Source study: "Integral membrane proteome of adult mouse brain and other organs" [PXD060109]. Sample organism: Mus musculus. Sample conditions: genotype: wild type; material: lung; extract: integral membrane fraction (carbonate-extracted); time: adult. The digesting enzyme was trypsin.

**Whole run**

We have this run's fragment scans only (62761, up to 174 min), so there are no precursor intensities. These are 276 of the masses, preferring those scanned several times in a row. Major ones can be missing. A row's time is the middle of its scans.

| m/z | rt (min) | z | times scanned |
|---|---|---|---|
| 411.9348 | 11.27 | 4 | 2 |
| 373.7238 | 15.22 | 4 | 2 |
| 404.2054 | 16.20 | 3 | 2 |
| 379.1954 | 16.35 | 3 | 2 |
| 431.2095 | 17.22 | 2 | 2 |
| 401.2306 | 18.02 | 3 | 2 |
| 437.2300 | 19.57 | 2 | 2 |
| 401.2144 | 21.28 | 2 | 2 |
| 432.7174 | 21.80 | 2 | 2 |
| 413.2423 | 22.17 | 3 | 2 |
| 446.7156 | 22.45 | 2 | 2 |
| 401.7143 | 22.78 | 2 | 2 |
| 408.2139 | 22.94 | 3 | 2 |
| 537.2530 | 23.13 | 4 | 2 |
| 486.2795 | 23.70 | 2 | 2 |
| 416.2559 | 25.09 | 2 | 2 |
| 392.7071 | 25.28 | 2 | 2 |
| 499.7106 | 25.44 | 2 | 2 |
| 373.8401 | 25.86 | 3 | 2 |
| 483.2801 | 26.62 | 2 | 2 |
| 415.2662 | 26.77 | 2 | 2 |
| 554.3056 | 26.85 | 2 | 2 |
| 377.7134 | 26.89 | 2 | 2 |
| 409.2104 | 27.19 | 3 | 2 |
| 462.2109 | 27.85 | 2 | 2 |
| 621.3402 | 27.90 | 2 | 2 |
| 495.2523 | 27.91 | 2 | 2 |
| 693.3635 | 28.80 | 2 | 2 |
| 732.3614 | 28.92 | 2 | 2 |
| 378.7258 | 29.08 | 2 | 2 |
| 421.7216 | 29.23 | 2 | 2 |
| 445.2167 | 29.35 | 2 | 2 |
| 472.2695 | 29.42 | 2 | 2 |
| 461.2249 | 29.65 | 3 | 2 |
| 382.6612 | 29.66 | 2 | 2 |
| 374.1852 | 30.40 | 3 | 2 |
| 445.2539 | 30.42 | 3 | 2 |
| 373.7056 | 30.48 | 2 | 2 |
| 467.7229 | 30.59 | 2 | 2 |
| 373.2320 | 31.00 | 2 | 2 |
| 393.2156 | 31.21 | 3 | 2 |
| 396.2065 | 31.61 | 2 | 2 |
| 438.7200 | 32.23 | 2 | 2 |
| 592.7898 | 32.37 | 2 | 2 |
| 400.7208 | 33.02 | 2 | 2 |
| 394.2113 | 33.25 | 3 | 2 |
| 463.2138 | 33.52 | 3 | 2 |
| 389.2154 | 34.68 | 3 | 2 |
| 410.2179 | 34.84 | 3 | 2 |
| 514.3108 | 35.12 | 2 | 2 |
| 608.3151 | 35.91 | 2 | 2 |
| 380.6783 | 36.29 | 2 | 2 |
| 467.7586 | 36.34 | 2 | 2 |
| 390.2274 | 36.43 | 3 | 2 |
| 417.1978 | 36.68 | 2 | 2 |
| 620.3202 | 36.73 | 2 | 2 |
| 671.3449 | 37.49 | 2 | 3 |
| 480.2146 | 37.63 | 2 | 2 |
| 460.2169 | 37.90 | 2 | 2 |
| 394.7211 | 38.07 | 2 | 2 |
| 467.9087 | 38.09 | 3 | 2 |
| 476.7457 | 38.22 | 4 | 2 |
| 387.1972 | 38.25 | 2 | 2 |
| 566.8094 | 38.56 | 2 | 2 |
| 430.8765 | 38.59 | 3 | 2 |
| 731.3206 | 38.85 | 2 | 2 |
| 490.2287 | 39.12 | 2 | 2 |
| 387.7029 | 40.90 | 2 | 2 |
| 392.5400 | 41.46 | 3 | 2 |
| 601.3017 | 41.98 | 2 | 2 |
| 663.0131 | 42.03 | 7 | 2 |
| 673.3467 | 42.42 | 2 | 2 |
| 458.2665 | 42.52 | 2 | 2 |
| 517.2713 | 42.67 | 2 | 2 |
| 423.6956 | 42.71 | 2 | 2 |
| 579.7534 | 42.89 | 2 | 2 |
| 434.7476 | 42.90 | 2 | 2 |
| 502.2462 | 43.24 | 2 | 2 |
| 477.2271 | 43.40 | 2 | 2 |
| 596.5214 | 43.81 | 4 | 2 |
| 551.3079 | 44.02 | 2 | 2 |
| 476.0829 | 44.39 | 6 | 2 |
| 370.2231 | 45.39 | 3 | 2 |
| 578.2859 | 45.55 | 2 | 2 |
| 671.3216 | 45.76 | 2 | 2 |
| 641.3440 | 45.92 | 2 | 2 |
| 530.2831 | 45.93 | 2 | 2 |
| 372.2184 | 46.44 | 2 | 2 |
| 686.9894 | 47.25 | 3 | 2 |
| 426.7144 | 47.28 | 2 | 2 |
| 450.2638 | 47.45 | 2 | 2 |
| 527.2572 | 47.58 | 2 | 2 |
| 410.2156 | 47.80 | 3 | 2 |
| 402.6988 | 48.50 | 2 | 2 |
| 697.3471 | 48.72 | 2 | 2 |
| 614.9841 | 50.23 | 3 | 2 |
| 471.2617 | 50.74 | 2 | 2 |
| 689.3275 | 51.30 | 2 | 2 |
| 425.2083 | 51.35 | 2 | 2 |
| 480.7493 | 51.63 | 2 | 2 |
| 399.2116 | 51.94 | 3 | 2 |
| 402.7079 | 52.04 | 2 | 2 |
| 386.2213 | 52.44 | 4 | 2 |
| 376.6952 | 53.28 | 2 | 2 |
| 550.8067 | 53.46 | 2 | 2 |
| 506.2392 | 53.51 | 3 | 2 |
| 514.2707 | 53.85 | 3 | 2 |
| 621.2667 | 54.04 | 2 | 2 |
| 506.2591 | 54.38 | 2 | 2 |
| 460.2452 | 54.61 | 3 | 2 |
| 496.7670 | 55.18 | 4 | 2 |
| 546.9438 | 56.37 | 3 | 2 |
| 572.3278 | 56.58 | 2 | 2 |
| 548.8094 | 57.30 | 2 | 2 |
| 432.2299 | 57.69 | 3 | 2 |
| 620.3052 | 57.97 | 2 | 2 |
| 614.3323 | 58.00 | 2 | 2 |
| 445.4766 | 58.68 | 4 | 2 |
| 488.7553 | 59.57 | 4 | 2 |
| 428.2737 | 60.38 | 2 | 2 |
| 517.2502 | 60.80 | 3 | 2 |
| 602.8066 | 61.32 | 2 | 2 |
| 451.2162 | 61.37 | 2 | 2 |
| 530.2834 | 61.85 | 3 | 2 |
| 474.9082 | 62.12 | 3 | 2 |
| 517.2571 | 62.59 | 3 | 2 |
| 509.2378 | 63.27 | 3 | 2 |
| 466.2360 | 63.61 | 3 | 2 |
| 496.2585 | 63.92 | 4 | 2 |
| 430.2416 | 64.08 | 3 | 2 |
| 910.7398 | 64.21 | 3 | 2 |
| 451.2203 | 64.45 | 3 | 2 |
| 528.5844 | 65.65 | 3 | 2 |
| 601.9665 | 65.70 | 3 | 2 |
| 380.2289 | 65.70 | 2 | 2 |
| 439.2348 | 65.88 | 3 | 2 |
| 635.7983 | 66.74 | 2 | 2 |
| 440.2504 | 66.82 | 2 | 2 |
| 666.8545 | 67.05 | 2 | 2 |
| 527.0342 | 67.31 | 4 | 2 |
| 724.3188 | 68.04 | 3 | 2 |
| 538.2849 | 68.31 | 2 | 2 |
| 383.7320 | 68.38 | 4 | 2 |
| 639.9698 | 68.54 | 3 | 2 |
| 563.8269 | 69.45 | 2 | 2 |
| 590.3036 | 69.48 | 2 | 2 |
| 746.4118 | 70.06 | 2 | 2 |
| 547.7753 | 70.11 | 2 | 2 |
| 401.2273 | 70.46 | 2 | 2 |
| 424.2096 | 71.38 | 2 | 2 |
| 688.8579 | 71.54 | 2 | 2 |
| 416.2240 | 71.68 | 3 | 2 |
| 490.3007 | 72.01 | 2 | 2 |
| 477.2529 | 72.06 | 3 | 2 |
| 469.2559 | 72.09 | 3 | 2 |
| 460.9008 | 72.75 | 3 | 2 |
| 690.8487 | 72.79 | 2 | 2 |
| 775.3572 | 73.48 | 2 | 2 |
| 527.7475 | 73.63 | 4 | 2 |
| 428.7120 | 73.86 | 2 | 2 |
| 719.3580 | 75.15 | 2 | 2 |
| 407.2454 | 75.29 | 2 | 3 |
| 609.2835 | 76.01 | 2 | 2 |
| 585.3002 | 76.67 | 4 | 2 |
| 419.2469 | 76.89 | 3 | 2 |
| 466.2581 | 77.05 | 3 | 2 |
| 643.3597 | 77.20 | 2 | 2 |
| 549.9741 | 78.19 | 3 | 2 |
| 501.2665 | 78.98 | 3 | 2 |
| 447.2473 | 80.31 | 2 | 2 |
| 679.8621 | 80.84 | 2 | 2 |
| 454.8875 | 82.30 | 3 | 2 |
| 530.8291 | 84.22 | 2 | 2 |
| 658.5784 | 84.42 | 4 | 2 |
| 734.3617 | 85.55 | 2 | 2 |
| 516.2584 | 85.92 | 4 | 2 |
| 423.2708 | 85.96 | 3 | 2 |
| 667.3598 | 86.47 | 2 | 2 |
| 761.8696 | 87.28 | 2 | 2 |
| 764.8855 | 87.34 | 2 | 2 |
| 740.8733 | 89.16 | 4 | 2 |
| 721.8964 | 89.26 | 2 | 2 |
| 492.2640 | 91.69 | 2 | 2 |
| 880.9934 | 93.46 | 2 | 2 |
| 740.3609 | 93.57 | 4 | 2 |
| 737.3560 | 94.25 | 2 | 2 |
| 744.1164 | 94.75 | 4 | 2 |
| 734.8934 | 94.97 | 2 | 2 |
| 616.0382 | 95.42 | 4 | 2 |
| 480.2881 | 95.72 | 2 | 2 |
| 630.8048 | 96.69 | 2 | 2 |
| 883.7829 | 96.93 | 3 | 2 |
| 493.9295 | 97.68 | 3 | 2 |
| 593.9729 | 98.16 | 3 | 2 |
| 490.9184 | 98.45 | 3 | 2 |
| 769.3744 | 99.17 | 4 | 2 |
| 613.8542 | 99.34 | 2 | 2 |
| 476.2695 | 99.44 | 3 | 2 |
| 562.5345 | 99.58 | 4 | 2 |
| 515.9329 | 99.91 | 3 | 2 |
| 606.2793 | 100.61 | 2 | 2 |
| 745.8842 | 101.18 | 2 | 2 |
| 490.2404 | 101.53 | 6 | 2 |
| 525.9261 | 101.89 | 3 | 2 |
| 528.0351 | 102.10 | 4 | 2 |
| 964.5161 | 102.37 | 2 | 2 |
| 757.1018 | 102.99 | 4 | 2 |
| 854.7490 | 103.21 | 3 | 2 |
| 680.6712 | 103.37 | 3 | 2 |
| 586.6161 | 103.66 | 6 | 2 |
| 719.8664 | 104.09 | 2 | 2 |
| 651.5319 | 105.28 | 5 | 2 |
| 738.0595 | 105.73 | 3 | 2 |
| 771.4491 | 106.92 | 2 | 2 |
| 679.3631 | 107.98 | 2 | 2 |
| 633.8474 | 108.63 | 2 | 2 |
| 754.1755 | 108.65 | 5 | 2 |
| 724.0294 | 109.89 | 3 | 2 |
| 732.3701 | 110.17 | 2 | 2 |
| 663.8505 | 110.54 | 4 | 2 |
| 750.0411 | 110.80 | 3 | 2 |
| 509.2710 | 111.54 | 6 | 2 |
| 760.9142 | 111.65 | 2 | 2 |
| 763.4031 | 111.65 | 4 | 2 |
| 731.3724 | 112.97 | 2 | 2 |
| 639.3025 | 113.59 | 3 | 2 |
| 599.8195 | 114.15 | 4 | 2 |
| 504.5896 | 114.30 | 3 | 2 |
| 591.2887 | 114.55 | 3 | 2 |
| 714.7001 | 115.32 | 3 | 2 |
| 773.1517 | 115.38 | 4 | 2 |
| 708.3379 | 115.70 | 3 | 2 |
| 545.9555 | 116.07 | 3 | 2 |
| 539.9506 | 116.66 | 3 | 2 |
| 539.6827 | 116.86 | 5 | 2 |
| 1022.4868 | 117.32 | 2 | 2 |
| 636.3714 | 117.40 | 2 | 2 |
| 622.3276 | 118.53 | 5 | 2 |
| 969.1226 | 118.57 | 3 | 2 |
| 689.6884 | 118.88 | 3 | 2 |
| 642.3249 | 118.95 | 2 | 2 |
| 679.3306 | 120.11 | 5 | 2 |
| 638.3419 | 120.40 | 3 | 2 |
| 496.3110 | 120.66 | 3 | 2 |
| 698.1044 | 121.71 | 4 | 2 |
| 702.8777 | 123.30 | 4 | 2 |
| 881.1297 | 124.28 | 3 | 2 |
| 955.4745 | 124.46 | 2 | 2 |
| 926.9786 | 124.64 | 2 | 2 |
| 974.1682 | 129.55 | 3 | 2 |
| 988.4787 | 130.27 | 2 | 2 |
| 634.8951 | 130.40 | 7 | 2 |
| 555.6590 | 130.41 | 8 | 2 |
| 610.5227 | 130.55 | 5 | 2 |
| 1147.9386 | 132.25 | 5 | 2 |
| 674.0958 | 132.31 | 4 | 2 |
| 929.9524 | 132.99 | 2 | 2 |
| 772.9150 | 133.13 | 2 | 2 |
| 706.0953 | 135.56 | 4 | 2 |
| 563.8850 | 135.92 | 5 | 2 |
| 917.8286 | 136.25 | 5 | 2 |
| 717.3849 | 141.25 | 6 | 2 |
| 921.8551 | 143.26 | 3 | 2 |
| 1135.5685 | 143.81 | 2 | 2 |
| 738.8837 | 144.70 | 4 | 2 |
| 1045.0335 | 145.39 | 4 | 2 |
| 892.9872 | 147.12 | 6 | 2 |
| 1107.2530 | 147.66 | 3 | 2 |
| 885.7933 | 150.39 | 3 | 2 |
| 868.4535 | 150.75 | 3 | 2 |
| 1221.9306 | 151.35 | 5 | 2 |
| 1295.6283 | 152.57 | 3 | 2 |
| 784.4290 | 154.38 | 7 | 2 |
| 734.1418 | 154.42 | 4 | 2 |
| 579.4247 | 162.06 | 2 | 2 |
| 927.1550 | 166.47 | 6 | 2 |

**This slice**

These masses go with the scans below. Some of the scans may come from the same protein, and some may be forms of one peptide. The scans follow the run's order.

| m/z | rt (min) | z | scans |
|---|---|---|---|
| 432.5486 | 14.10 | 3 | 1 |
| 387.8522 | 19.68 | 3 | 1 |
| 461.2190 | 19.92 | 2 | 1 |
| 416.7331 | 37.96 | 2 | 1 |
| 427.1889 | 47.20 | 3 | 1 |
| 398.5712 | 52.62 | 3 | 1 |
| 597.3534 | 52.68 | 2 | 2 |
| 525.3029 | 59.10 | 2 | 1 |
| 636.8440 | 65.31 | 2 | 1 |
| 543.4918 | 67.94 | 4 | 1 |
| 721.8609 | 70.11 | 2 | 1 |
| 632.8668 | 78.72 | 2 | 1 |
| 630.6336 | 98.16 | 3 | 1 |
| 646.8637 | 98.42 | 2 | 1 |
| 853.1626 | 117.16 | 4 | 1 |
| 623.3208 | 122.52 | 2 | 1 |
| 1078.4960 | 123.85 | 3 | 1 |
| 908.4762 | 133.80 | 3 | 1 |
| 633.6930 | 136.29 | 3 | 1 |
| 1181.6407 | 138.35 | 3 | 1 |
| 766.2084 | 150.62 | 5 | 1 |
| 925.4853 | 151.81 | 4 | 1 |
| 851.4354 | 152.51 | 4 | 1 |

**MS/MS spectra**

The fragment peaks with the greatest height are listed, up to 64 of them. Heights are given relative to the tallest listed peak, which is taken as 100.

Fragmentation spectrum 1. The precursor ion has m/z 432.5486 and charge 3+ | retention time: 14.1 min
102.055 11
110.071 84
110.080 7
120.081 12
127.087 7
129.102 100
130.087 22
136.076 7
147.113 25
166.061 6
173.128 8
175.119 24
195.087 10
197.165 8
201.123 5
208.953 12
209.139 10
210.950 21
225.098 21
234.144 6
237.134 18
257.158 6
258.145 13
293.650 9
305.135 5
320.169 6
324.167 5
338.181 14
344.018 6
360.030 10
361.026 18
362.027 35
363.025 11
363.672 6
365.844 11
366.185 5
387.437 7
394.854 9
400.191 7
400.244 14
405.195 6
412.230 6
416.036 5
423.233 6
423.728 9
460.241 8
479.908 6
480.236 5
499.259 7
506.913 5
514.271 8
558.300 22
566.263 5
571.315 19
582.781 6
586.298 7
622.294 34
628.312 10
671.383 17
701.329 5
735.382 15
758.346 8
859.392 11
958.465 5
Suggested sequence: LSHVTGDSSHQK
Estimated probability: 99%
From: Centrosomal protein of 135 kDa (Cep135, Q6P5D4)
Peak identities: 110.071 imm(H); 129.102 y1-18; 130.087 y1-17; 147.113 y1; 173.128 a2; 201.123 b2; 257.158 y2-18; 258.145 y2-17; 293.650 y5^2; 320.169 b3-18; 324.167 internal SHV; 338.181 b3; 365.844 y10^3; 394.854 y11^3; 412.230 y3; 499.259 y4; 566.263 b11-18^2; 582.781 y11-18^2; 586.298 y5; 701.329 y6; 758.346 y7; 859.392 y8; 958.465 y9

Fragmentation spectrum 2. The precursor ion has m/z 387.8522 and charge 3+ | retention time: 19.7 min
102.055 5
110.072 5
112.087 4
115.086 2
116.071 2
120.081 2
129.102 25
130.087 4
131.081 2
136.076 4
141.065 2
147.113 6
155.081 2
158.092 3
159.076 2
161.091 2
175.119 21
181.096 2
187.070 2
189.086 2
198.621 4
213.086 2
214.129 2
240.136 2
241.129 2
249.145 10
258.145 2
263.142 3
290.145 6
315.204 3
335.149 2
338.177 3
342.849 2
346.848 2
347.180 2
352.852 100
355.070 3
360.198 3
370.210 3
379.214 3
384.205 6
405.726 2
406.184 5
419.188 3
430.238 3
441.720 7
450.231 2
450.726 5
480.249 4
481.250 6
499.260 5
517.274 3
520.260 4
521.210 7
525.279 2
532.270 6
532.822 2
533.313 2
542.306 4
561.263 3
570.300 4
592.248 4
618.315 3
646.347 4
Suggested sequence: RGPTSAADAC(cam)R
Estimated probability: 99%
From: Sorting nexin 25 (Snx25, E9Q1K0)
Peak identities: 112.087 imm(R-17); 158.092 y1-17; 175.119 y1; 214.129 b2; 241.129 b5-18^2; 335.149 y2; 406.184 y3; 481.250 b5-18; 499.260 b5; 521.210 y4; 542.306 a6; 570.300 b6; 592.248 y5

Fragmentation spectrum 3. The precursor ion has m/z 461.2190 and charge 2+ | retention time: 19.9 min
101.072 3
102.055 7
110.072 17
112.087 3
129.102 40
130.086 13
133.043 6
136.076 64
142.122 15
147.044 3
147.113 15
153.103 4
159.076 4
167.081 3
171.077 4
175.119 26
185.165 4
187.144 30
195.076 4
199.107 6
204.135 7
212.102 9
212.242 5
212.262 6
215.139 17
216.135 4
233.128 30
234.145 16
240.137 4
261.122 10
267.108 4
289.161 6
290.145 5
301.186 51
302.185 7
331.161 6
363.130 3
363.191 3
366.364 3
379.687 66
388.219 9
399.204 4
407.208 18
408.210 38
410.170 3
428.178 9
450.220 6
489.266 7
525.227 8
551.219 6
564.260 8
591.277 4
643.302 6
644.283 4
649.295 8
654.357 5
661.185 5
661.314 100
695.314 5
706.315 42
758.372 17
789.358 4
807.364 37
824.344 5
Suggested sequence: YPPNSESK
Estimated probability: 99%
From: Aldehyde dehydrogenase family 3 member A2 (Aldh3a2, P47740)
Peak identities: 102.055 imm(E); 129.102 y1-18; 130.086 y1-17; 136.076 imm(Y); 147.113 y1; 212.102 internal PN; 216.135 y2-18; 233.128 a2; 234.145 y2; 261.122 b2; 331.161 y6^2; 363.191 y3; 379.687 y7^2; 428.178 internal PNSE; 450.220 y4; 525.227 internal PPNSE; 564.260 y5; 643.302 y6-18; 644.283 y6-17; 661.314 y6; 758.372 y7

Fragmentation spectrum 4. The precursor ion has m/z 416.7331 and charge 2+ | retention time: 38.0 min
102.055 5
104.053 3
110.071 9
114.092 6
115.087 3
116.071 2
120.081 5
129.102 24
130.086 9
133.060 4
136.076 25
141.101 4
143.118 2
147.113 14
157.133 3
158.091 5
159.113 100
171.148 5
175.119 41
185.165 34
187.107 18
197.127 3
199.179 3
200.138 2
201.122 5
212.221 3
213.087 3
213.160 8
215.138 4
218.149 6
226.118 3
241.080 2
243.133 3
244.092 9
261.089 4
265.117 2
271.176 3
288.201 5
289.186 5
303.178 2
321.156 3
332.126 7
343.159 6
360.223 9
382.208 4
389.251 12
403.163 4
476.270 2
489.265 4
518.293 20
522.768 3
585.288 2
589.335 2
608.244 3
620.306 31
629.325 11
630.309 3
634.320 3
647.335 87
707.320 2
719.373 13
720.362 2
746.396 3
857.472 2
Suggested sequence: IVMEAAAK
Estimated probability: 99%
From: Aldehyde dehydrogenase family 3 member A2 (Aldh3a2, P47740)
Peak identities: 102.055 imm(E); 104.053 imm(M); 129.102 y1-18; 130.086 y1-17; 147.113 y1; 185.165 a2; 200.138 y2-18; 201.122 y2-17; 213.160 b2; 218.149 y2; 271.176 y3-18; 289.186 y3; 332.126 internal MEA; 343.159 internal EAAA; 360.223 y4; 403.163 internal MEAA; 489.265 y5; 620.306 y6; 719.373 y7

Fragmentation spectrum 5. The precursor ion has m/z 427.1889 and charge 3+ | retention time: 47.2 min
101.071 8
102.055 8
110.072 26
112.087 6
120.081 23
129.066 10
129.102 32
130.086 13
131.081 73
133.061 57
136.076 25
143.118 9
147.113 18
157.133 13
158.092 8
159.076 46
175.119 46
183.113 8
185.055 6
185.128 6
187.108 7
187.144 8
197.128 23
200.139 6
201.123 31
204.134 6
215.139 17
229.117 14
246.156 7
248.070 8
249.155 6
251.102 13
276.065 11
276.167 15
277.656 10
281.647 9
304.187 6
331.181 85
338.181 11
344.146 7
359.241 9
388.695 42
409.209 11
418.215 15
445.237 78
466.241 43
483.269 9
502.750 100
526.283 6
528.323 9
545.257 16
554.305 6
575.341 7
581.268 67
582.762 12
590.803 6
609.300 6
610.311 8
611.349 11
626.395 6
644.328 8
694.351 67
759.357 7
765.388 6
Suggested sequence: DC(cam)DLDVAC(cam)RR
Estimated probability: 99%
From: Aldehyde dehydrogenase family 3 member A2 (Aldh3a2, P47740) (or a close relative)
Peak identities: 112.087 imm(R-17); 158.092 y1-17; 175.119 y1; 248.070 a2; 276.065 b2; 281.647 y4^2; 331.181 y5^2; 344.146 internal DLD; 388.695 y6^2; 445.237 y7^2; 502.750 y8^2; 545.257 y4-17; 582.762 y9^2; 644.328 y5-17; 759.357 y6-17
Another precursor seems to contribute: SALDQYR, 2+, precursor 426.71. Ions: 159.076 b2; 338.181 y2; 466.241 y3; 581.268 y4; 694.351 y5; 765.388 y6

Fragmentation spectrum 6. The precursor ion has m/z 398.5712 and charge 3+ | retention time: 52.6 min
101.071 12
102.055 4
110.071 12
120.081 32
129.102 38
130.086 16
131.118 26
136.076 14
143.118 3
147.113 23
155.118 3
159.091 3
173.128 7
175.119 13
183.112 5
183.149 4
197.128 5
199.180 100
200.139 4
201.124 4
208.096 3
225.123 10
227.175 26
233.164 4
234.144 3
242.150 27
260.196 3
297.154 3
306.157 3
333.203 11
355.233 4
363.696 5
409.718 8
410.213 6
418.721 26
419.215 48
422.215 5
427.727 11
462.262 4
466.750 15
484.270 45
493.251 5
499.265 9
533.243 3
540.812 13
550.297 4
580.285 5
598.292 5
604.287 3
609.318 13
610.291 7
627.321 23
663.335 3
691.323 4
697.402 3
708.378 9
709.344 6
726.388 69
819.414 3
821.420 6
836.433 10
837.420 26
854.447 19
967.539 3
Suggested sequence: LLQEHNKALK
Estimated probability: 99%
From: Optineurin (Optn, Q8K3K8)
Peak identities: 101.071 imm(Q); 102.055 imm(E); 110.071 imm(H); 129.102 y1-18; 130.086 y1-17; 147.113 y1; 199.180 a2; 227.175 b2; 260.196 y2; 355.233 b3; 540.812 y9^2; 967.539 y8

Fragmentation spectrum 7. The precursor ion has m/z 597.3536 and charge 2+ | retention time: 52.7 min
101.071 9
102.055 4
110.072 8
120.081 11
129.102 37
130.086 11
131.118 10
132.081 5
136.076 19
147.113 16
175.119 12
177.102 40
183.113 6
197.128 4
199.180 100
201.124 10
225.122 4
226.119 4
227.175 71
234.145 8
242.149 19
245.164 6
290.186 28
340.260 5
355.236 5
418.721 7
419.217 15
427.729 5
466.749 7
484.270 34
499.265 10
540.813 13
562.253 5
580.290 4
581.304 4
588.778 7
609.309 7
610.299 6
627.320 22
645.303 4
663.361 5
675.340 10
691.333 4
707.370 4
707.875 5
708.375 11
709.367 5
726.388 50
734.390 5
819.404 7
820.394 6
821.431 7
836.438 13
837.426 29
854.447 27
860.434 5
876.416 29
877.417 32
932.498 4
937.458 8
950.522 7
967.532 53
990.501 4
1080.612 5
Same neutral mass as scan 6, at another charge and at about the same time. Recurring here: scan 6's b2, b3, y1, y8 and y9^2.
Suggested sequence: LLQEHNKALK
Estimated probability: 70%
Other candidates: anything else, 30%
From: Optineurin (Optn, Q8K3K8), if the peptide is right
Peak identities: 101.071 imm(Q); 102.055 imm(E); 110.072 imm(H); 129.102 y1-18; 130.086 y1-17; 147.113 y1; 199.180 a2; 227.175 b2; 355.236 b3; 484.270 b4; 540.813 y9^2; 950.522 y8-17; 967.532 y8; 1080.612 y9

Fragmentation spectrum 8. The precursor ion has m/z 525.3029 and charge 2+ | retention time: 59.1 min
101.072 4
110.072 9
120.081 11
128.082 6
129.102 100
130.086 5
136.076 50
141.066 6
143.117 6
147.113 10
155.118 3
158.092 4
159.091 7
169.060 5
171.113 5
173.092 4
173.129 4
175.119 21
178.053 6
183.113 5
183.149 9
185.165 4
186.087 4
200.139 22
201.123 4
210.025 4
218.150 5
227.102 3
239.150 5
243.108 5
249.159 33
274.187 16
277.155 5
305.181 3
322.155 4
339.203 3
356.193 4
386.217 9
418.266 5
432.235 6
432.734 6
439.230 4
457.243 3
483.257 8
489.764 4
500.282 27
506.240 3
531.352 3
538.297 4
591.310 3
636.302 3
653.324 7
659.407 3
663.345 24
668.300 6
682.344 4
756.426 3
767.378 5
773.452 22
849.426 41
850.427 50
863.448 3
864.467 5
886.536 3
Suggested sequence: YINQLTVAK
Estimated probability: 99%
From: Sorting nexin 25 (Snx25, E9Q1K0)
Peak identities: 101.072 imm(Q); 129.102 y1-18; 130.086 y1-17; 136.076 imm(Y); 147.113 y1; 201.123 y2-17; 218.150 y2; 249.159 a2; 277.155 b2; 356.193 internal INQ; 418.266 y4; 457.243 internal NQLT; 531.352 y5; 659.407 y6; 756.426 y7-17; 773.452 y7; 886.536 y8
Another precursor seems to contribute: AKWYPEVR, 2+, precursor 524.78. Ions: 175.119 y1; 200.139 b2; 274.187 y2; 386.217 b3; 500.282 y4; 663.345 y5; 849.426 y6

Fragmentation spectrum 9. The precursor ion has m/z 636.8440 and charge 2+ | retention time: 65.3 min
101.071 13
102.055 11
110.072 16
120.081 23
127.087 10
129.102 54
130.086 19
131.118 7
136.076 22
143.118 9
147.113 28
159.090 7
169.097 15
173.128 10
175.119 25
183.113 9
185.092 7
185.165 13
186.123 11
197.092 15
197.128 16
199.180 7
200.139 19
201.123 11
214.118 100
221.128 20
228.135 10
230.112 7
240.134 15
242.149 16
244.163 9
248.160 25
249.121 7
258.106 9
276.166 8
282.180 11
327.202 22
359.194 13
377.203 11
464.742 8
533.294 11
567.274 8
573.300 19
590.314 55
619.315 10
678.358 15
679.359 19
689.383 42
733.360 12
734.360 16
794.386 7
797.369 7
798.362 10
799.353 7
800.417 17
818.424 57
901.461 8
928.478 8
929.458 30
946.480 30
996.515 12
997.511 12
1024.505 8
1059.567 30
Suggested sequence: VNLQEVGGVETK
Estimated probability: 99%
From: Sorting nexin 25 (Snx25, E9Q1K0)
Peak identities: 101.071 imm(Q); 102.055 imm(E); 129.102 y1-18; 130.086 y1-17; 147.113 y1; 186.123 a2; 197.092 b2-17; 200.139 internal NL-28; 214.118 b2; 228.135 internal NL; 230.112 internal QE-28; 242.149 internal LQ; 248.160 y2; 258.106 internal QE; 327.202 b3; 359.194 y3-18; 377.203 y3; 464.742 y9-18^2; 533.294 y5; 567.274 b5-17; 590.314 y6; 689.383 y7; 800.417 y8-18; 818.424 y8; 928.478 y9-18; 929.458 y9-17; 946.480 y9; 1059.567 y10

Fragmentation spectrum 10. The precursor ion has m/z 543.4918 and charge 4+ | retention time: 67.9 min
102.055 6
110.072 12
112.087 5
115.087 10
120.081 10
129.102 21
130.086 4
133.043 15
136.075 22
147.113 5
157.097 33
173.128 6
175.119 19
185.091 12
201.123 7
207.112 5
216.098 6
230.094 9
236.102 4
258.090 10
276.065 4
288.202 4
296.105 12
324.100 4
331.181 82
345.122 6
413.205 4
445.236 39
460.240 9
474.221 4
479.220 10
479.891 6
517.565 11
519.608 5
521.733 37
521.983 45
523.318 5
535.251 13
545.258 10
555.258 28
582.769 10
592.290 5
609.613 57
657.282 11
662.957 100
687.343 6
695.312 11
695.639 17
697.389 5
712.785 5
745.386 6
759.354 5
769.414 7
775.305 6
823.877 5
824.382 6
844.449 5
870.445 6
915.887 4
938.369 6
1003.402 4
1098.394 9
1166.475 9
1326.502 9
Relative to scan 5, the neutral mass is about 891.39 Da heavier. Shared peaks include that scan's y1, y5^2, y7^2 and y9^2.
Suggested sequence: SPC(cam)YIDRDC(cam)DLDVAC(cam)RR
Estimated probability: 99%
From: Aldehyde dehydrogenase family 3 member A2 (Aldh3a2, P47740)
Peak identities: 112.087 imm(R-17); 133.043 imm(C(cam)); 136.075 imm(Y); 157.097 a2; 175.119 y1; 185.091 b2; 230.094 internal PC(cam)-28; 258.090 internal PC(cam); 276.065 internal DC(cam); 296.105 internal C(cam)Y-28; 324.100 internal C(cam)Y; 331.181 y5^2; 345.122 b3; 445.236 y7^2; 474.221 y3-17; 479.220 y11^3; 517.565 y12^3; 521.733 y16^4; 521.983 y16^4 iso1; 545.258 y4-17; 555.258 y13^3; 582.769 y9^2; 609.613 y14^3; 662.957 y15^3; 695.312 y16^3; 759.354 y6-17; 823.877 y13-17^2; 824.382 y13-17^2 iso1

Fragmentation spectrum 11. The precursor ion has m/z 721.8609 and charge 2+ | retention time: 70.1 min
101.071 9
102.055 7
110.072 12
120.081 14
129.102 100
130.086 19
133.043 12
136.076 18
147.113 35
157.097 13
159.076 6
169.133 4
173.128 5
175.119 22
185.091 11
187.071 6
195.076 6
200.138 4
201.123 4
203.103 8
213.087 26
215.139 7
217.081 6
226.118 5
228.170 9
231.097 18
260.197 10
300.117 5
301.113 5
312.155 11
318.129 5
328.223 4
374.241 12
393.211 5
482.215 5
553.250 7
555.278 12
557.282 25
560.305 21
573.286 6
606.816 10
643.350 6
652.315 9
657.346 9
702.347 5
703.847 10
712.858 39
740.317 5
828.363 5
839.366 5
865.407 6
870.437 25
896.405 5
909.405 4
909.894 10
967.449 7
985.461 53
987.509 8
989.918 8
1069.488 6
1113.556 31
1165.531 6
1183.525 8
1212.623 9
Suggested sequence: ETVKDFYGENIK
Estimated probability: 99%
From: Aldehyde dehydrogenase family 3 member A2 (Aldh3a2, P47740)
Peak identities: 102.055 a1; 120.081 imm(F); 129.102 y1-18; 130.086 y1-17; 136.076 imm(Y); 147.113 y1; 159.076 internal GE-28; 173.128 internal TV-28; 187.071 internal GE; 201.123 internal TV; 203.103 a2; 213.087 b2-18; 228.170 internal VK; 231.097 b2; 260.197 y2; 301.113 internal GEN; 312.155 b3-18; 374.241 y3; 555.278 b5-18; 557.282 y9^2; 560.305 y5; 573.286 b5; 606.816 y10^2; 657.346 y11^2; 702.347 b6-18; 712.858 prec-18^2; 865.407 b7-18; 870.437 y7; 967.449 y8-18; 985.461 y8; 1069.488 b9; 1113.556 y9; 1183.525 b10; 1212.623 y10

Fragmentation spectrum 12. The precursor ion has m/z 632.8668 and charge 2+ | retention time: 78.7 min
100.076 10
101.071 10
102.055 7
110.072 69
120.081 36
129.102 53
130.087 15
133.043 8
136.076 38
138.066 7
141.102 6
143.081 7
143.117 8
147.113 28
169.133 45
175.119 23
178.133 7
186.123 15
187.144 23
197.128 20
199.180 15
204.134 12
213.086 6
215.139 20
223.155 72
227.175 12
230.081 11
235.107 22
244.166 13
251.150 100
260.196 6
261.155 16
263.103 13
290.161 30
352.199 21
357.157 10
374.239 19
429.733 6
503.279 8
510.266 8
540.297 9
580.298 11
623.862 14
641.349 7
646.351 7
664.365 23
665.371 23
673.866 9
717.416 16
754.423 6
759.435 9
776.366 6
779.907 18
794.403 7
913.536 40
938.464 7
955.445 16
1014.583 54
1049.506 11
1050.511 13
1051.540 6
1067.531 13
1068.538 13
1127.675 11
Suggested sequence: HLTPVTLELGGK
Estimated probability: 99%
From: Aldehyde dehydrogenase family 3 member A2 (Aldh3a2, P47740) (or a close relative)
Peak identities: 102.055 imm(E); 110.072 imm(H); 129.102 y1-18; 130.087 y1-17; 147.113 y1; 169.133 internal PV-28; 186.123 y2-18; 187.144 internal LT-28; 197.128 internal PV; 204.134 y2; 215.139 internal LT; 223.155 a2; 251.150 b2; 261.155 y3; 352.199 b3; 374.239 y4; 503.279 y5; 623.862 prec-18^2; 717.416 y7; 913.536 y9; 1014.583 y10; 1127.675 y11

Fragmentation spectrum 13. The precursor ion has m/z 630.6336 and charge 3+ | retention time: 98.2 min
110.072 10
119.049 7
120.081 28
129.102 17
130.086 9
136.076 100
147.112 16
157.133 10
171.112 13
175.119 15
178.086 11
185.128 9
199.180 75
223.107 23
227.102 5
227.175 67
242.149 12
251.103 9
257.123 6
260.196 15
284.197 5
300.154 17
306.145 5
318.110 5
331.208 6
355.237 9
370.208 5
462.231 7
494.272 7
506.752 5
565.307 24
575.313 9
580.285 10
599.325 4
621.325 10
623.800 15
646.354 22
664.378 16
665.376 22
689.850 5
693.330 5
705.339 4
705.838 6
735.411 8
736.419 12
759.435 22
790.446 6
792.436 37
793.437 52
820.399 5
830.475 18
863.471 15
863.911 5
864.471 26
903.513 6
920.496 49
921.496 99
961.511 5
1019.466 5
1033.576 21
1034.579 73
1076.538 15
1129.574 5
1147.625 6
Suggested sequence: YSFDTFSHQRPC(triox)LLK
Estimated probability: 40%
Other candidates: anything else, 60%
From: Aldehyde dehydrogenase family 3 member A2 (Aldh3a2, P47740), if the peptide is right
Peak identities: 110.072 imm(H); 120.081 imm(F); 129.102 y1-18; 130.086 y1-17; 136.076 imm(Y); 147.112 y1; 223.107 a2; 251.103 b2; 260.196 y2; 621.325 y5; 820.399 y13^2; 863.911 y14^2; 1129.574 y9

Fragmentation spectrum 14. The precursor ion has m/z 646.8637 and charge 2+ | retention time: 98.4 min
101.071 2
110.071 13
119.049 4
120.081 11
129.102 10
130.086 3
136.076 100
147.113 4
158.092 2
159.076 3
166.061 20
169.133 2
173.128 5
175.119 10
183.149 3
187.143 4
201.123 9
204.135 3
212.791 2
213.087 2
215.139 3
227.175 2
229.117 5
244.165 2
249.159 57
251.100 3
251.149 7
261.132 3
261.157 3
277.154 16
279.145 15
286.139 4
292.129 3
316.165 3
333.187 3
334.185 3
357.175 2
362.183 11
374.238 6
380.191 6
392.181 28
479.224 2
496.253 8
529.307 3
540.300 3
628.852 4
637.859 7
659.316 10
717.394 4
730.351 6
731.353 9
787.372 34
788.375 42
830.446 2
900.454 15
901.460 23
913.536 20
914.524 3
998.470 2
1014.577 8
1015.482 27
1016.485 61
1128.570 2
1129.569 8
Compared with scan 12, the neutral mass is about 27.99 Da heavier. The peaks in common include that scan's y1, y2, y3, y4, y9 and y10. Moved by the same mass: that scan's b2 to 279.145, b3 to 380.191.
Suggested sequence: (fo)-HLTPVTLELGGK
Estimated probability: 90%
From: Aldehyde dehydrogenase family 3 member A2 (Aldh3a2, P47740) (or a close relative)
Peak identities: 110.071 imm(H); 129.102 y1-18; 130.086 y1-17; 147.113 y1; 166.061 b1; 204.135 y2; 251.149 a2; 261.132 b2-18; 261.157 y3; 279.145 b2; 357.175 internal ELGG; 362.183 b3-18; 374.238 y4; 380.191 b3; 540.300 internal PVTLE; 637.859 prec-18^2; 913.536 y9; 1014.577 y10

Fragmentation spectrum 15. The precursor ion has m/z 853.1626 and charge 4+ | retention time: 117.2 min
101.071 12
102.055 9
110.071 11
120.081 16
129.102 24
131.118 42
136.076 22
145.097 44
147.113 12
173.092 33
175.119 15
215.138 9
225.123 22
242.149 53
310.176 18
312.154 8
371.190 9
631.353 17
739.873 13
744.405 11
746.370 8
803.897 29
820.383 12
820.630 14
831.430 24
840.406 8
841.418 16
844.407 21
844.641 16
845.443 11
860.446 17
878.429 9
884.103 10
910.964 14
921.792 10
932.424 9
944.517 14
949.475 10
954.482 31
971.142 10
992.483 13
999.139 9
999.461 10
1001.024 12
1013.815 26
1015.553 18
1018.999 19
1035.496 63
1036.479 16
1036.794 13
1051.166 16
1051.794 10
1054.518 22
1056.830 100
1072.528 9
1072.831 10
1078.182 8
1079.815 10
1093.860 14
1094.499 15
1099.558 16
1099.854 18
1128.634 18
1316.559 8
Suggested sequence: LQEEM(ox)LQREEAESTLQSFRQDVDNASLAR
Estimated probability: 99%
From: Vimentin (Vim, P20152)
Peak identities: 101.071 imm(Q); 102.055 imm(E); 120.081 imm(F); 175.119 y1; 225.123 b2-17; 242.149 b2; 371.190 b3; 631.353 y6; 739.873 y13^2; 746.370 y7; 803.897 y14^2; 841.418 y22^3; 845.443 y8; 860.446 y15^2; 884.103 y23^3; 910.964 y16^2; 921.792 y24^3; 954.482 y17^2; 1013.815 y26^3; 1018.999 y18^2; 1054.518 y19^2; 1056.830 y27^3

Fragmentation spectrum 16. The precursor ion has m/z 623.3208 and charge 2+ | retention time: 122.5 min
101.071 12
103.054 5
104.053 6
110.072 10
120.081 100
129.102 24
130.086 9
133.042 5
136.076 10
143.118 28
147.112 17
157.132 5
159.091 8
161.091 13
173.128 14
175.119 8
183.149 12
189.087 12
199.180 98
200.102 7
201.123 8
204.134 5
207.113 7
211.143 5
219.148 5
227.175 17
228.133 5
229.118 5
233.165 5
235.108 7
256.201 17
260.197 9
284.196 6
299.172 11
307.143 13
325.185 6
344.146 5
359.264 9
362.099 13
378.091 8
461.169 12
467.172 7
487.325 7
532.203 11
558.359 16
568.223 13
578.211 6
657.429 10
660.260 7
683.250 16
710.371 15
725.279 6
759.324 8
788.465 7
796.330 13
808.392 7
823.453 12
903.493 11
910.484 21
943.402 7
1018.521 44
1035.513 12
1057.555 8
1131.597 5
Suggested sequence: TSFSLSSFLEK
Estimated probability: 98%
From: Sorting nexin 25 (Snx25, E9Q1K0)
Peak identities: 120.081 imm(F); 129.102 y1-18; 130.086 y1-17; 147.112 y1; 161.091 a2; 189.087 b2; 710.371 y6; 823.453 y7; 910.484 y8; 1057.555 y9
Another precursor seems to contribute: LIDDMVAQVLK, 2+, precursor 622.85. Ions: 227.175 b2; 260.197 y2; 359.264 y3; 487.325 y4; 558.359 y5; 657.429 y6; 788.465 y7; 903.493 y8; 1018.521 y9

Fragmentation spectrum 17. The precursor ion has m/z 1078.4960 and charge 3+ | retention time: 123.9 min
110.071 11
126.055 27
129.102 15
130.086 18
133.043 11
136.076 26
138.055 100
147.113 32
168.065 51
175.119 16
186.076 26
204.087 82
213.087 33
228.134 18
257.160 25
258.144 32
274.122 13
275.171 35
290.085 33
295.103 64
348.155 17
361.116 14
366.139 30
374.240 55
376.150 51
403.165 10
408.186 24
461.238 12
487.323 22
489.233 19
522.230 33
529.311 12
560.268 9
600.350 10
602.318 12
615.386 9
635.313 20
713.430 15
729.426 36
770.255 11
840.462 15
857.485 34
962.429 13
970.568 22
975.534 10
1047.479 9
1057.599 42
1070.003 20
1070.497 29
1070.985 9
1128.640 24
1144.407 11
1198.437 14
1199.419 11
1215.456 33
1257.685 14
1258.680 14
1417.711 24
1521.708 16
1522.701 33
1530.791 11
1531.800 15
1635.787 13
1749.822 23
Suggested sequence: YM(ox)NC(cam)GQTC(cam)IAPDYILC(cam)EASLQNQIVQK
Estimated probability: 99%
From: Aldehyde dehydrogenase family 3 member A2 (Aldh3a2, P47740)
Peak identities: 129.102 y1-18; 130.086 y1-17; 133.043 imm(C(cam)); 136.076 imm(Y); 147.113 y1; 257.160 y2-18; 258.144 y2-17; 275.171 y2; 361.116 internal C(cam)EA; 374.240 y3; 376.150 internal PDY; 403.165 internal LC(cam)E; 487.323 y4; 489.233 internal PDYI; 602.318 internal PDYIL; 615.386 y5; 729.426 y6; 770.255 b6; 840.462 y7-17; 857.485 y7; 970.568 y8; 1057.599 y9; 1128.640 y10; 1198.437 b10-17; 1215.456 b10; 1257.685 y11; 1258.680 y11 iso1; 1417.711 y12; 1530.791 y13; 1531.800 y13 iso1

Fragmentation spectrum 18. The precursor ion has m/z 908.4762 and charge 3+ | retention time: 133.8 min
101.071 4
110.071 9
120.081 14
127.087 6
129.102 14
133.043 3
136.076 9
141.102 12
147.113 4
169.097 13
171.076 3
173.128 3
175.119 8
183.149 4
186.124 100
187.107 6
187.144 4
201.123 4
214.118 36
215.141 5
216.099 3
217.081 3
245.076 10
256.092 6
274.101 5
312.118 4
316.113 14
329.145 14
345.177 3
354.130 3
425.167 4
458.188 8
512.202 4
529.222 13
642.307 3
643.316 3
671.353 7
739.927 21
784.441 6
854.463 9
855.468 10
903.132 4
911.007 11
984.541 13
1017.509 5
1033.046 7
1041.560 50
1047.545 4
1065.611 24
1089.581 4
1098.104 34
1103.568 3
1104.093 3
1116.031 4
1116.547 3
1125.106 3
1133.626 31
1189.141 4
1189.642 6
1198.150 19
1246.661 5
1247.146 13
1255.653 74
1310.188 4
Suggested sequence: NVDEAINFINDREKPLALYVFSR
Estimated probability: 99%
From: Aldehyde dehydrogenase family 3 member A2 (Aldh3a2, P47740)
Peak identities: 120.081 imm(F); 136.076 imm(Y); 175.119 y1; 186.124 a2; 214.118 b2; 217.081 internal DE-28; 245.076 internal DE; 312.118 b3-17; 316.113 internal DEA; 329.145 b3; 458.188 b4; 512.202 b5-17; 529.222 b5; 642.307 b6; 671.353 y5; 739.927 y12^2; 784.441 y6; 854.463 y14^2; 855.468 y7; 911.007 y15^2; 984.541 y16^2; 1033.046 y17-17^2; 1041.560 y17^2; 1065.611 y9; 1089.581 y18-17^2; 1098.104 y18^2; 1125.106 y19-17^2; 1133.626 y19^2; 1189.141 y20-18^2; 1189.642 y20-17^2; 1198.150 y20^2; 1246.661 y21-18^2; 1247.146 y21-17^2; 1255.653 y21^2

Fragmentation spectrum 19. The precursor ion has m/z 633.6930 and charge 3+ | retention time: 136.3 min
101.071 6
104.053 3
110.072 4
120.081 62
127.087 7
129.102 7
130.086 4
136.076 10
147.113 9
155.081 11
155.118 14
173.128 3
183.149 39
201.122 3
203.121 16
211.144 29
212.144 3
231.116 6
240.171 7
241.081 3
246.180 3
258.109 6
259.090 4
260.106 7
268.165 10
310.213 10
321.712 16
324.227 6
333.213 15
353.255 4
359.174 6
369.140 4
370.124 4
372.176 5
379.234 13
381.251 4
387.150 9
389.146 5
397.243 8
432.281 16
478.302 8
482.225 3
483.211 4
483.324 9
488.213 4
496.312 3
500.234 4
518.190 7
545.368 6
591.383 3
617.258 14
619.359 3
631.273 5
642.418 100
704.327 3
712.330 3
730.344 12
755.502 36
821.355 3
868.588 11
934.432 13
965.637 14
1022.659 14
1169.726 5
Suggested sequence: VMQEEIFGPILPIVSVK
Estimated probability: 99%
From: Aldehyde dehydrogenase family 3 member A2 (Aldh3a2, P47740)
Peak identities: 101.071 imm(Q); 104.053 imm(M); 120.081 imm(F); 127.087 internal GP-28; 129.102 y1-18; 130.086 y1-17; 147.113 y1; 155.081 internal GP; 183.149 internal PI-28; 203.121 a2; 211.144 internal PI; 231.116 b2; 241.081 internal EE-18; 246.180 y2; 258.109 internal QE; 259.090 internal EE; 260.106 internal MQ; 268.165 internal GPI; 310.213 internal PIV; 321.712 y6^2; 324.227 internal PIL; 333.213 y3; 359.174 b3; 369.140 internal QEE-18; 372.176 internal EEI; 381.251 internal GPIL; 387.150 internal QEE; 389.146 internal MQE; 397.243 internal PIVS; 432.281 y4; 483.324 y9^2; 488.213 b4; 496.312 internal PIVSV; 500.234 internal QEEI; 518.190 internal MQEE; 545.368 y5; 617.258 b5; 642.418 y6; 712.330 b6-18; 730.344 b6; 755.502 y7; 868.588 y8; 934.432 b8; 965.637 y9; 1022.659 y10; 1169.726 y11

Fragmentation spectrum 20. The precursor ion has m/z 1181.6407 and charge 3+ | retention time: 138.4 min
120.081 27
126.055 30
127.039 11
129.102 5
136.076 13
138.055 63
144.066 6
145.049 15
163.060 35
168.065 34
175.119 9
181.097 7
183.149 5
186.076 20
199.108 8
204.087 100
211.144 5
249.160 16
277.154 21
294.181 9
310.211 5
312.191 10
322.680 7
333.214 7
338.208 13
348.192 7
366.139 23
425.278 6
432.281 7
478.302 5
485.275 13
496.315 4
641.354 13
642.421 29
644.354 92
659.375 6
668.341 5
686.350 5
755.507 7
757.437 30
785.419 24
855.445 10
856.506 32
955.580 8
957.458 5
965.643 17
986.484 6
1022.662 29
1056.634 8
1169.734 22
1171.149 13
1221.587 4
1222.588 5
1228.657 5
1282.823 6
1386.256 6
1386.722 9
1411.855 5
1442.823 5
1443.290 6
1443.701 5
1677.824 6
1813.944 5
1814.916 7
Against scan 19, the neutral mass is about 1643.84 Da heavier. Shared peaks include scan 19's y3, y4, y6, y7, y9, y10 and y11.
Suggested sequence: YLAPTILTDVDPNSKVM(ox)QEEIFGPILPIVSVK
Estimated probability: 90%
From: Aldehyde dehydrogenase family 3 member A2 (Aldh3a2, P47740)
Peak identities: 120.081 imm(F); 129.102 y1-18; 136.076 imm(Y); 249.160 a2; 277.154 b2; 294.181 internal PTI-18; 310.211 internal PIV; 312.191 internal PTI; 333.214 y3; 348.192 b3; 425.278 internal PTIL; 432.281 y4; 496.315 internal PIVSV; 641.354 b6-18; 642.421 y6; 659.375 b6; 755.507 y7; 855.445 b16-18^2; 965.643 y9; 1022.662 y10; 1169.734 y11; 1171.149 y21^2; 1228.657 y22^2; 1282.823 y12; 1386.256 y25^2; 1411.855 y13

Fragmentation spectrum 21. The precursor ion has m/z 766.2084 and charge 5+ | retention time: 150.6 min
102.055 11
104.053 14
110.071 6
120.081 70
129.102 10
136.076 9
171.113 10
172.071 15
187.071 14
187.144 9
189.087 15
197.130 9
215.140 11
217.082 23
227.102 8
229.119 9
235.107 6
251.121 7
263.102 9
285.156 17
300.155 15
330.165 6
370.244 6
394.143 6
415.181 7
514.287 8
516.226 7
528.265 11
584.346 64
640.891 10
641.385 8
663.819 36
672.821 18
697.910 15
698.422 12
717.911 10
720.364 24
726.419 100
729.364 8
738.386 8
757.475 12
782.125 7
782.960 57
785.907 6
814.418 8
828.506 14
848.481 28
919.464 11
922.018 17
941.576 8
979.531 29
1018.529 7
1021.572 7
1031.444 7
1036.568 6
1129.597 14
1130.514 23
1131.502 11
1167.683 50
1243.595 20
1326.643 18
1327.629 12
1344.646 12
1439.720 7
Suggested sequence: SELNAYSHEVITILGEIDFMLGNLPELASARPAKK
Estimated probability: 99%
From: Aldehyde dehydrogenase family 3 member A2 (Aldh3a2, P47740)
Peak identities: 102.055 imm(E); 104.053 imm(M); 110.071 imm(H); 120.081 imm(F); 129.102 y1-18; 136.076 imm(Y); 171.113 internal LG; 172.071 internal GN; 187.071 internal GE; 187.144 internal IT-28; 189.087 a2; 197.130 internal IT-18; 215.140 internal IT; 217.082 b2; 227.102 internal PE; 229.119 internal EV; 235.107 internal AY; 263.102 internal DF; 285.156 internal LGN; 300.155 internal LGE; 330.165 b3; 394.143 internal DFM; 415.181 internal GEID; 516.226 b9^2; 584.346 y11^2; 640.891 y12^2; 663.819 b12-18^2; 672.821 b12^2; 697.910 y13^2; 717.911 y14-17^2; 720.364 b13-18^2; 726.419 y14^2; 729.364 b13^2; 757.475 y7; 782.960 y15^2; 785.907 b14^2; 814.418 b15^2; 828.506 y8; 848.481 y16^2; 922.018 y17^2; 941.576 y9; 979.531 y18^2; 1021.572 y28^3; 1031.444 b9; 1130.514 b10; 1167.683 y11; 1243.595 b11; 1326.643 b12-18; 1327.629 b12-17; 1344.646 b12; 1439.720 b13-18

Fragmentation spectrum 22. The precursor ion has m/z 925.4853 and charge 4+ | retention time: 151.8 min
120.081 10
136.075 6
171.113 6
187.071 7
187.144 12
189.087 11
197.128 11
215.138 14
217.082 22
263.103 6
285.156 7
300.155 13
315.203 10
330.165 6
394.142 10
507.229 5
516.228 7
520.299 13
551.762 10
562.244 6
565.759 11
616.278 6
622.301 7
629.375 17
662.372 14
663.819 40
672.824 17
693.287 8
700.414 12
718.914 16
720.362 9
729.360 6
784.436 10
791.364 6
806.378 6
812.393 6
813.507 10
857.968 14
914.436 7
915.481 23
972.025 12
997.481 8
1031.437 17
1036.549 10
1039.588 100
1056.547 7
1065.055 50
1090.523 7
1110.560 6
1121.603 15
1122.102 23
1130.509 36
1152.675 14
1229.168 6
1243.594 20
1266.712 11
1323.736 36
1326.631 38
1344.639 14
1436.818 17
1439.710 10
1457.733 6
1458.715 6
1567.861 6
Against scan 21, this peptide measures about 128.09 Da lighter. The peaks in common include that scan's b3, b9, b9^2, b10, b11, b12, b12^2 and b13^2. Shifted by that mass, divided by the ion's charge: scan 21's y7 to 629.375 (y6 here), y8 to 700.414 (y7 here), y11 to 1039.588 (y10 here), y11^2 to 520.299 (y10^2 here), y14^2 to 662.372 (y13^2 here).
Suggested sequence: SELNAYSHEVITILGEIDFMLGNLPELASARPAK
Estimated probability: 99%
From: Aldehyde dehydrogenase family 3 member A2 (Aldh3a2, P47740)
Peak identities: 120.081 imm(F); 136.075 imm(Y); 171.113 internal LG; 187.071 internal GE; 187.144 internal IT-28; 189.087 a2; 197.128 internal IT-18; 215.138 internal IT; 217.082 b2; 263.103 internal DF; 285.156 internal LGN; 300.155 internal LGE; 315.203 y3; 330.165 b3; 394.142 internal DFM; 507.229 internal IDFM; 516.228 b9^2; 520.299 y10^2; 565.759 b10^2; 622.301 b11^2; 629.375 y6; 662.372 y13^2; 663.819 b12-18^2; 672.824 b12^2; 700.414 y7; 718.914 y14^2; 720.362 b13-18^2; 729.360 b13^2; 784.436 y15^2; 857.968 y16^2; 915.481 y17^2; 972.025 y18^2; 1031.437 b9; 1036.549 y19^2; 1039.588 y10; 1056.547 y20-17^2; 1065.055 y20^2; 1121.603 y21^2; 1122.102 y21^2 iso1; 1130.509 b10; 1152.675 y11; 1243.594 b11; 1266.712 y12; 1323.736 y13; 1326.631 b12-18; 1344.639 b12; 1436.818 y14; 1439.710 b13-18; 1457.733 b13; 1567.861 y15

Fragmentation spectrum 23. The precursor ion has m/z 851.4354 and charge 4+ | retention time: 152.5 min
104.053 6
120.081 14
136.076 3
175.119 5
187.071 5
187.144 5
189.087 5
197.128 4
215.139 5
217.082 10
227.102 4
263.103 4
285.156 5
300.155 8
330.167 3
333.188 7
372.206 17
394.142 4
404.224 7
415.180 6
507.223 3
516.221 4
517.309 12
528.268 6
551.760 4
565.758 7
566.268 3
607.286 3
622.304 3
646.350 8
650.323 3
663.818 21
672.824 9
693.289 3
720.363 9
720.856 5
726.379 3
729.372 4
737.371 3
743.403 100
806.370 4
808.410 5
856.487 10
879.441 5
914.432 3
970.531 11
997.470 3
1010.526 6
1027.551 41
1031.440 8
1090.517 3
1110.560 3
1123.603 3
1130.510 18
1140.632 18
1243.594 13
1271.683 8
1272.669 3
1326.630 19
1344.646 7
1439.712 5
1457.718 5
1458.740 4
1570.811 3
Relative to scan 22, this peptide measures about 296.20 Da lighter. Recurring here: scan 22's b10, b10^2, b11, b11^2, b12, b12^2, b13 and b13^2. Shifted by that mass, divided by the ion's charge: that scan's y7 to 404.224 (y4 here), y10 to 743.403 (y7 here), y10^2 to 372.206 (y7^2 here), y11 to 856.487 (y8 here), y12 to 970.531 (y9 here).
Suggested sequence: SELNAYSHEVITILGEIDFMLGNLPELASAR
Estimated probability: 99%
From: Aldehyde dehydrogenase family 3 member A2 (Aldh3a2, P47740)
Peak identities: 104.053 imm(M); 120.081 imm(F); 136.076 imm(Y); 175.119 y1; 187.071 internal GE; 187.144 internal IT-28; 189.087 a2; 197.128 internal IT-18; 215.139 internal IT; 217.082 b2; 227.102 internal PE; 263.103 internal DF; 285.156 internal LGN; 300.155 internal LGE; 330.167 b3; 333.188 y3; 372.206 y7^2; 394.142 internal DFM; 404.224 y4; 415.180 internal GEID; 507.223 b9-18^2; 516.221 b9^2; 517.309 y5; 565.758 b10^2; 622.304 b11^2; 646.350 y6; 663.818 b12-18^2; 672.824 b12^2; 720.363 b13-18^2; 720.856 b13-17^2; 726.379 y7-17; 729.372 b13^2; 743.403 y7; 856.487 y8; 879.441 y16-18^2; 970.531 y9; 1010.526 y10-17; 1027.551 y10; 1031.440 b9; 1123.603 y11-17; 1130.510 b10; 1140.632 y11; 1243.594 b11; 1271.683 y12; 1326.630 b12-18; 1344.646 b12; 1439.712 b13-18; 1457.718 b13; 1570.811 b14

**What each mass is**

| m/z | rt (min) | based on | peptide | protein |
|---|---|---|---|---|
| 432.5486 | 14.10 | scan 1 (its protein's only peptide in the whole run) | LSHVTGDSSHQK | Cep135 (rests on one peptide) |
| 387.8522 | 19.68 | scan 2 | RGPTSAADAC(cam)R | Snx25 |
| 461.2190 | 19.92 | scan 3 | YPPNSESK | Aldh3a2 |
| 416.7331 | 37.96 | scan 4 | IVMEAAAK | Aldh3a2 |
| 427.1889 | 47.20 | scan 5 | DC(cam)DLDVAC(cam)RR | Aldh3a2 (or a close relative) |
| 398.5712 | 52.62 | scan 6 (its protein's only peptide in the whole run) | LLQEHNKALK | Optn (rests on one peptide) |
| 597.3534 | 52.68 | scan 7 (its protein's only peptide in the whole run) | LLQEHNKALK (uncertain) | Optn, if the peptide is right (rests on one peptide) |
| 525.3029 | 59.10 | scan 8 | YINQLTVAK | Snx25 |
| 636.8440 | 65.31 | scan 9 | VNLQEVGGVETK | Snx25 |
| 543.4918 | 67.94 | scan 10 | SPC(cam)YIDRDC(cam)DLDVAC(cam)RR | Aldh3a2 |
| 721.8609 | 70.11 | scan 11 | ETVKDFYGENIK | Aldh3a2 |
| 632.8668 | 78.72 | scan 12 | HLTPVTLELGGK | Aldh3a2 (or a close relative) |
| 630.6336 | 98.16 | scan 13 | YSFDTFSHQRPC(triox)LLK (only a guess) | Aldh3a2, if the peptide is right |
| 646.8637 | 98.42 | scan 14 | (fo)-HLTPVTLELGGK | Aldh3a2 (or a close relative) |
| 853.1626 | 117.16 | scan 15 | LQEEM(ox)LQREEAESTLQSFRQDVDNASLAR | Vim |
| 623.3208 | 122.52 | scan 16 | TSFSLSSFLEK | Snx25 |
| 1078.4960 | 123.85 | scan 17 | YM(ox)NC(cam)GQTC(cam)IAPDYILC(cam)EASLQNQIVQK | Aldh3a2 |
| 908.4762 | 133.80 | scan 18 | NVDEAINFINDREKPLALYVFSR | Aldh3a2 |
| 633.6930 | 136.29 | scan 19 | VMQEEIFGPILPIVSVK | Aldh3a2 |
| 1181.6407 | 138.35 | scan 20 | YLAPTILTDVDPNSKVM(ox)QEEIFGPILPIVSVK | Aldh3a2 |
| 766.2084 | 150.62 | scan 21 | SELNAYSHEVITILGEIDFMLGNLPELASARPAKK | Aldh3a2 |
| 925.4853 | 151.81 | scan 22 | SELNAYSHEVITILGEIDFMLGNLPELASARPAK | Aldh3a2 |
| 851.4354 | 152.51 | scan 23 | SELNAYSHEVITILGEIDFMLGNLPELASAR | Aldh3a2 |

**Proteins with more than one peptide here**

- Scans 2, 8, 9 and 16: 4 peptides of Sorting nexin 25 (Snx25, E9Q1K0). These scans cover residues 13-23, 389-397, 680-691 and 784-794 of its 986 residues.
- Scans 3, 4, 5, 10, 11, 12, 14, 17, 18, 19, 20, 21, 22 and 23: 13 peptides of Aldehyde dehydrogenase family 3 member A2 (Aldh3a2, P47740). These scans cover residues 52-86, 192-228, 234-260, 263-274, 312-366 and 440-447 of its 484 residues. 2 of the peptides could also come from a close relative. Scan 13 may belong here too.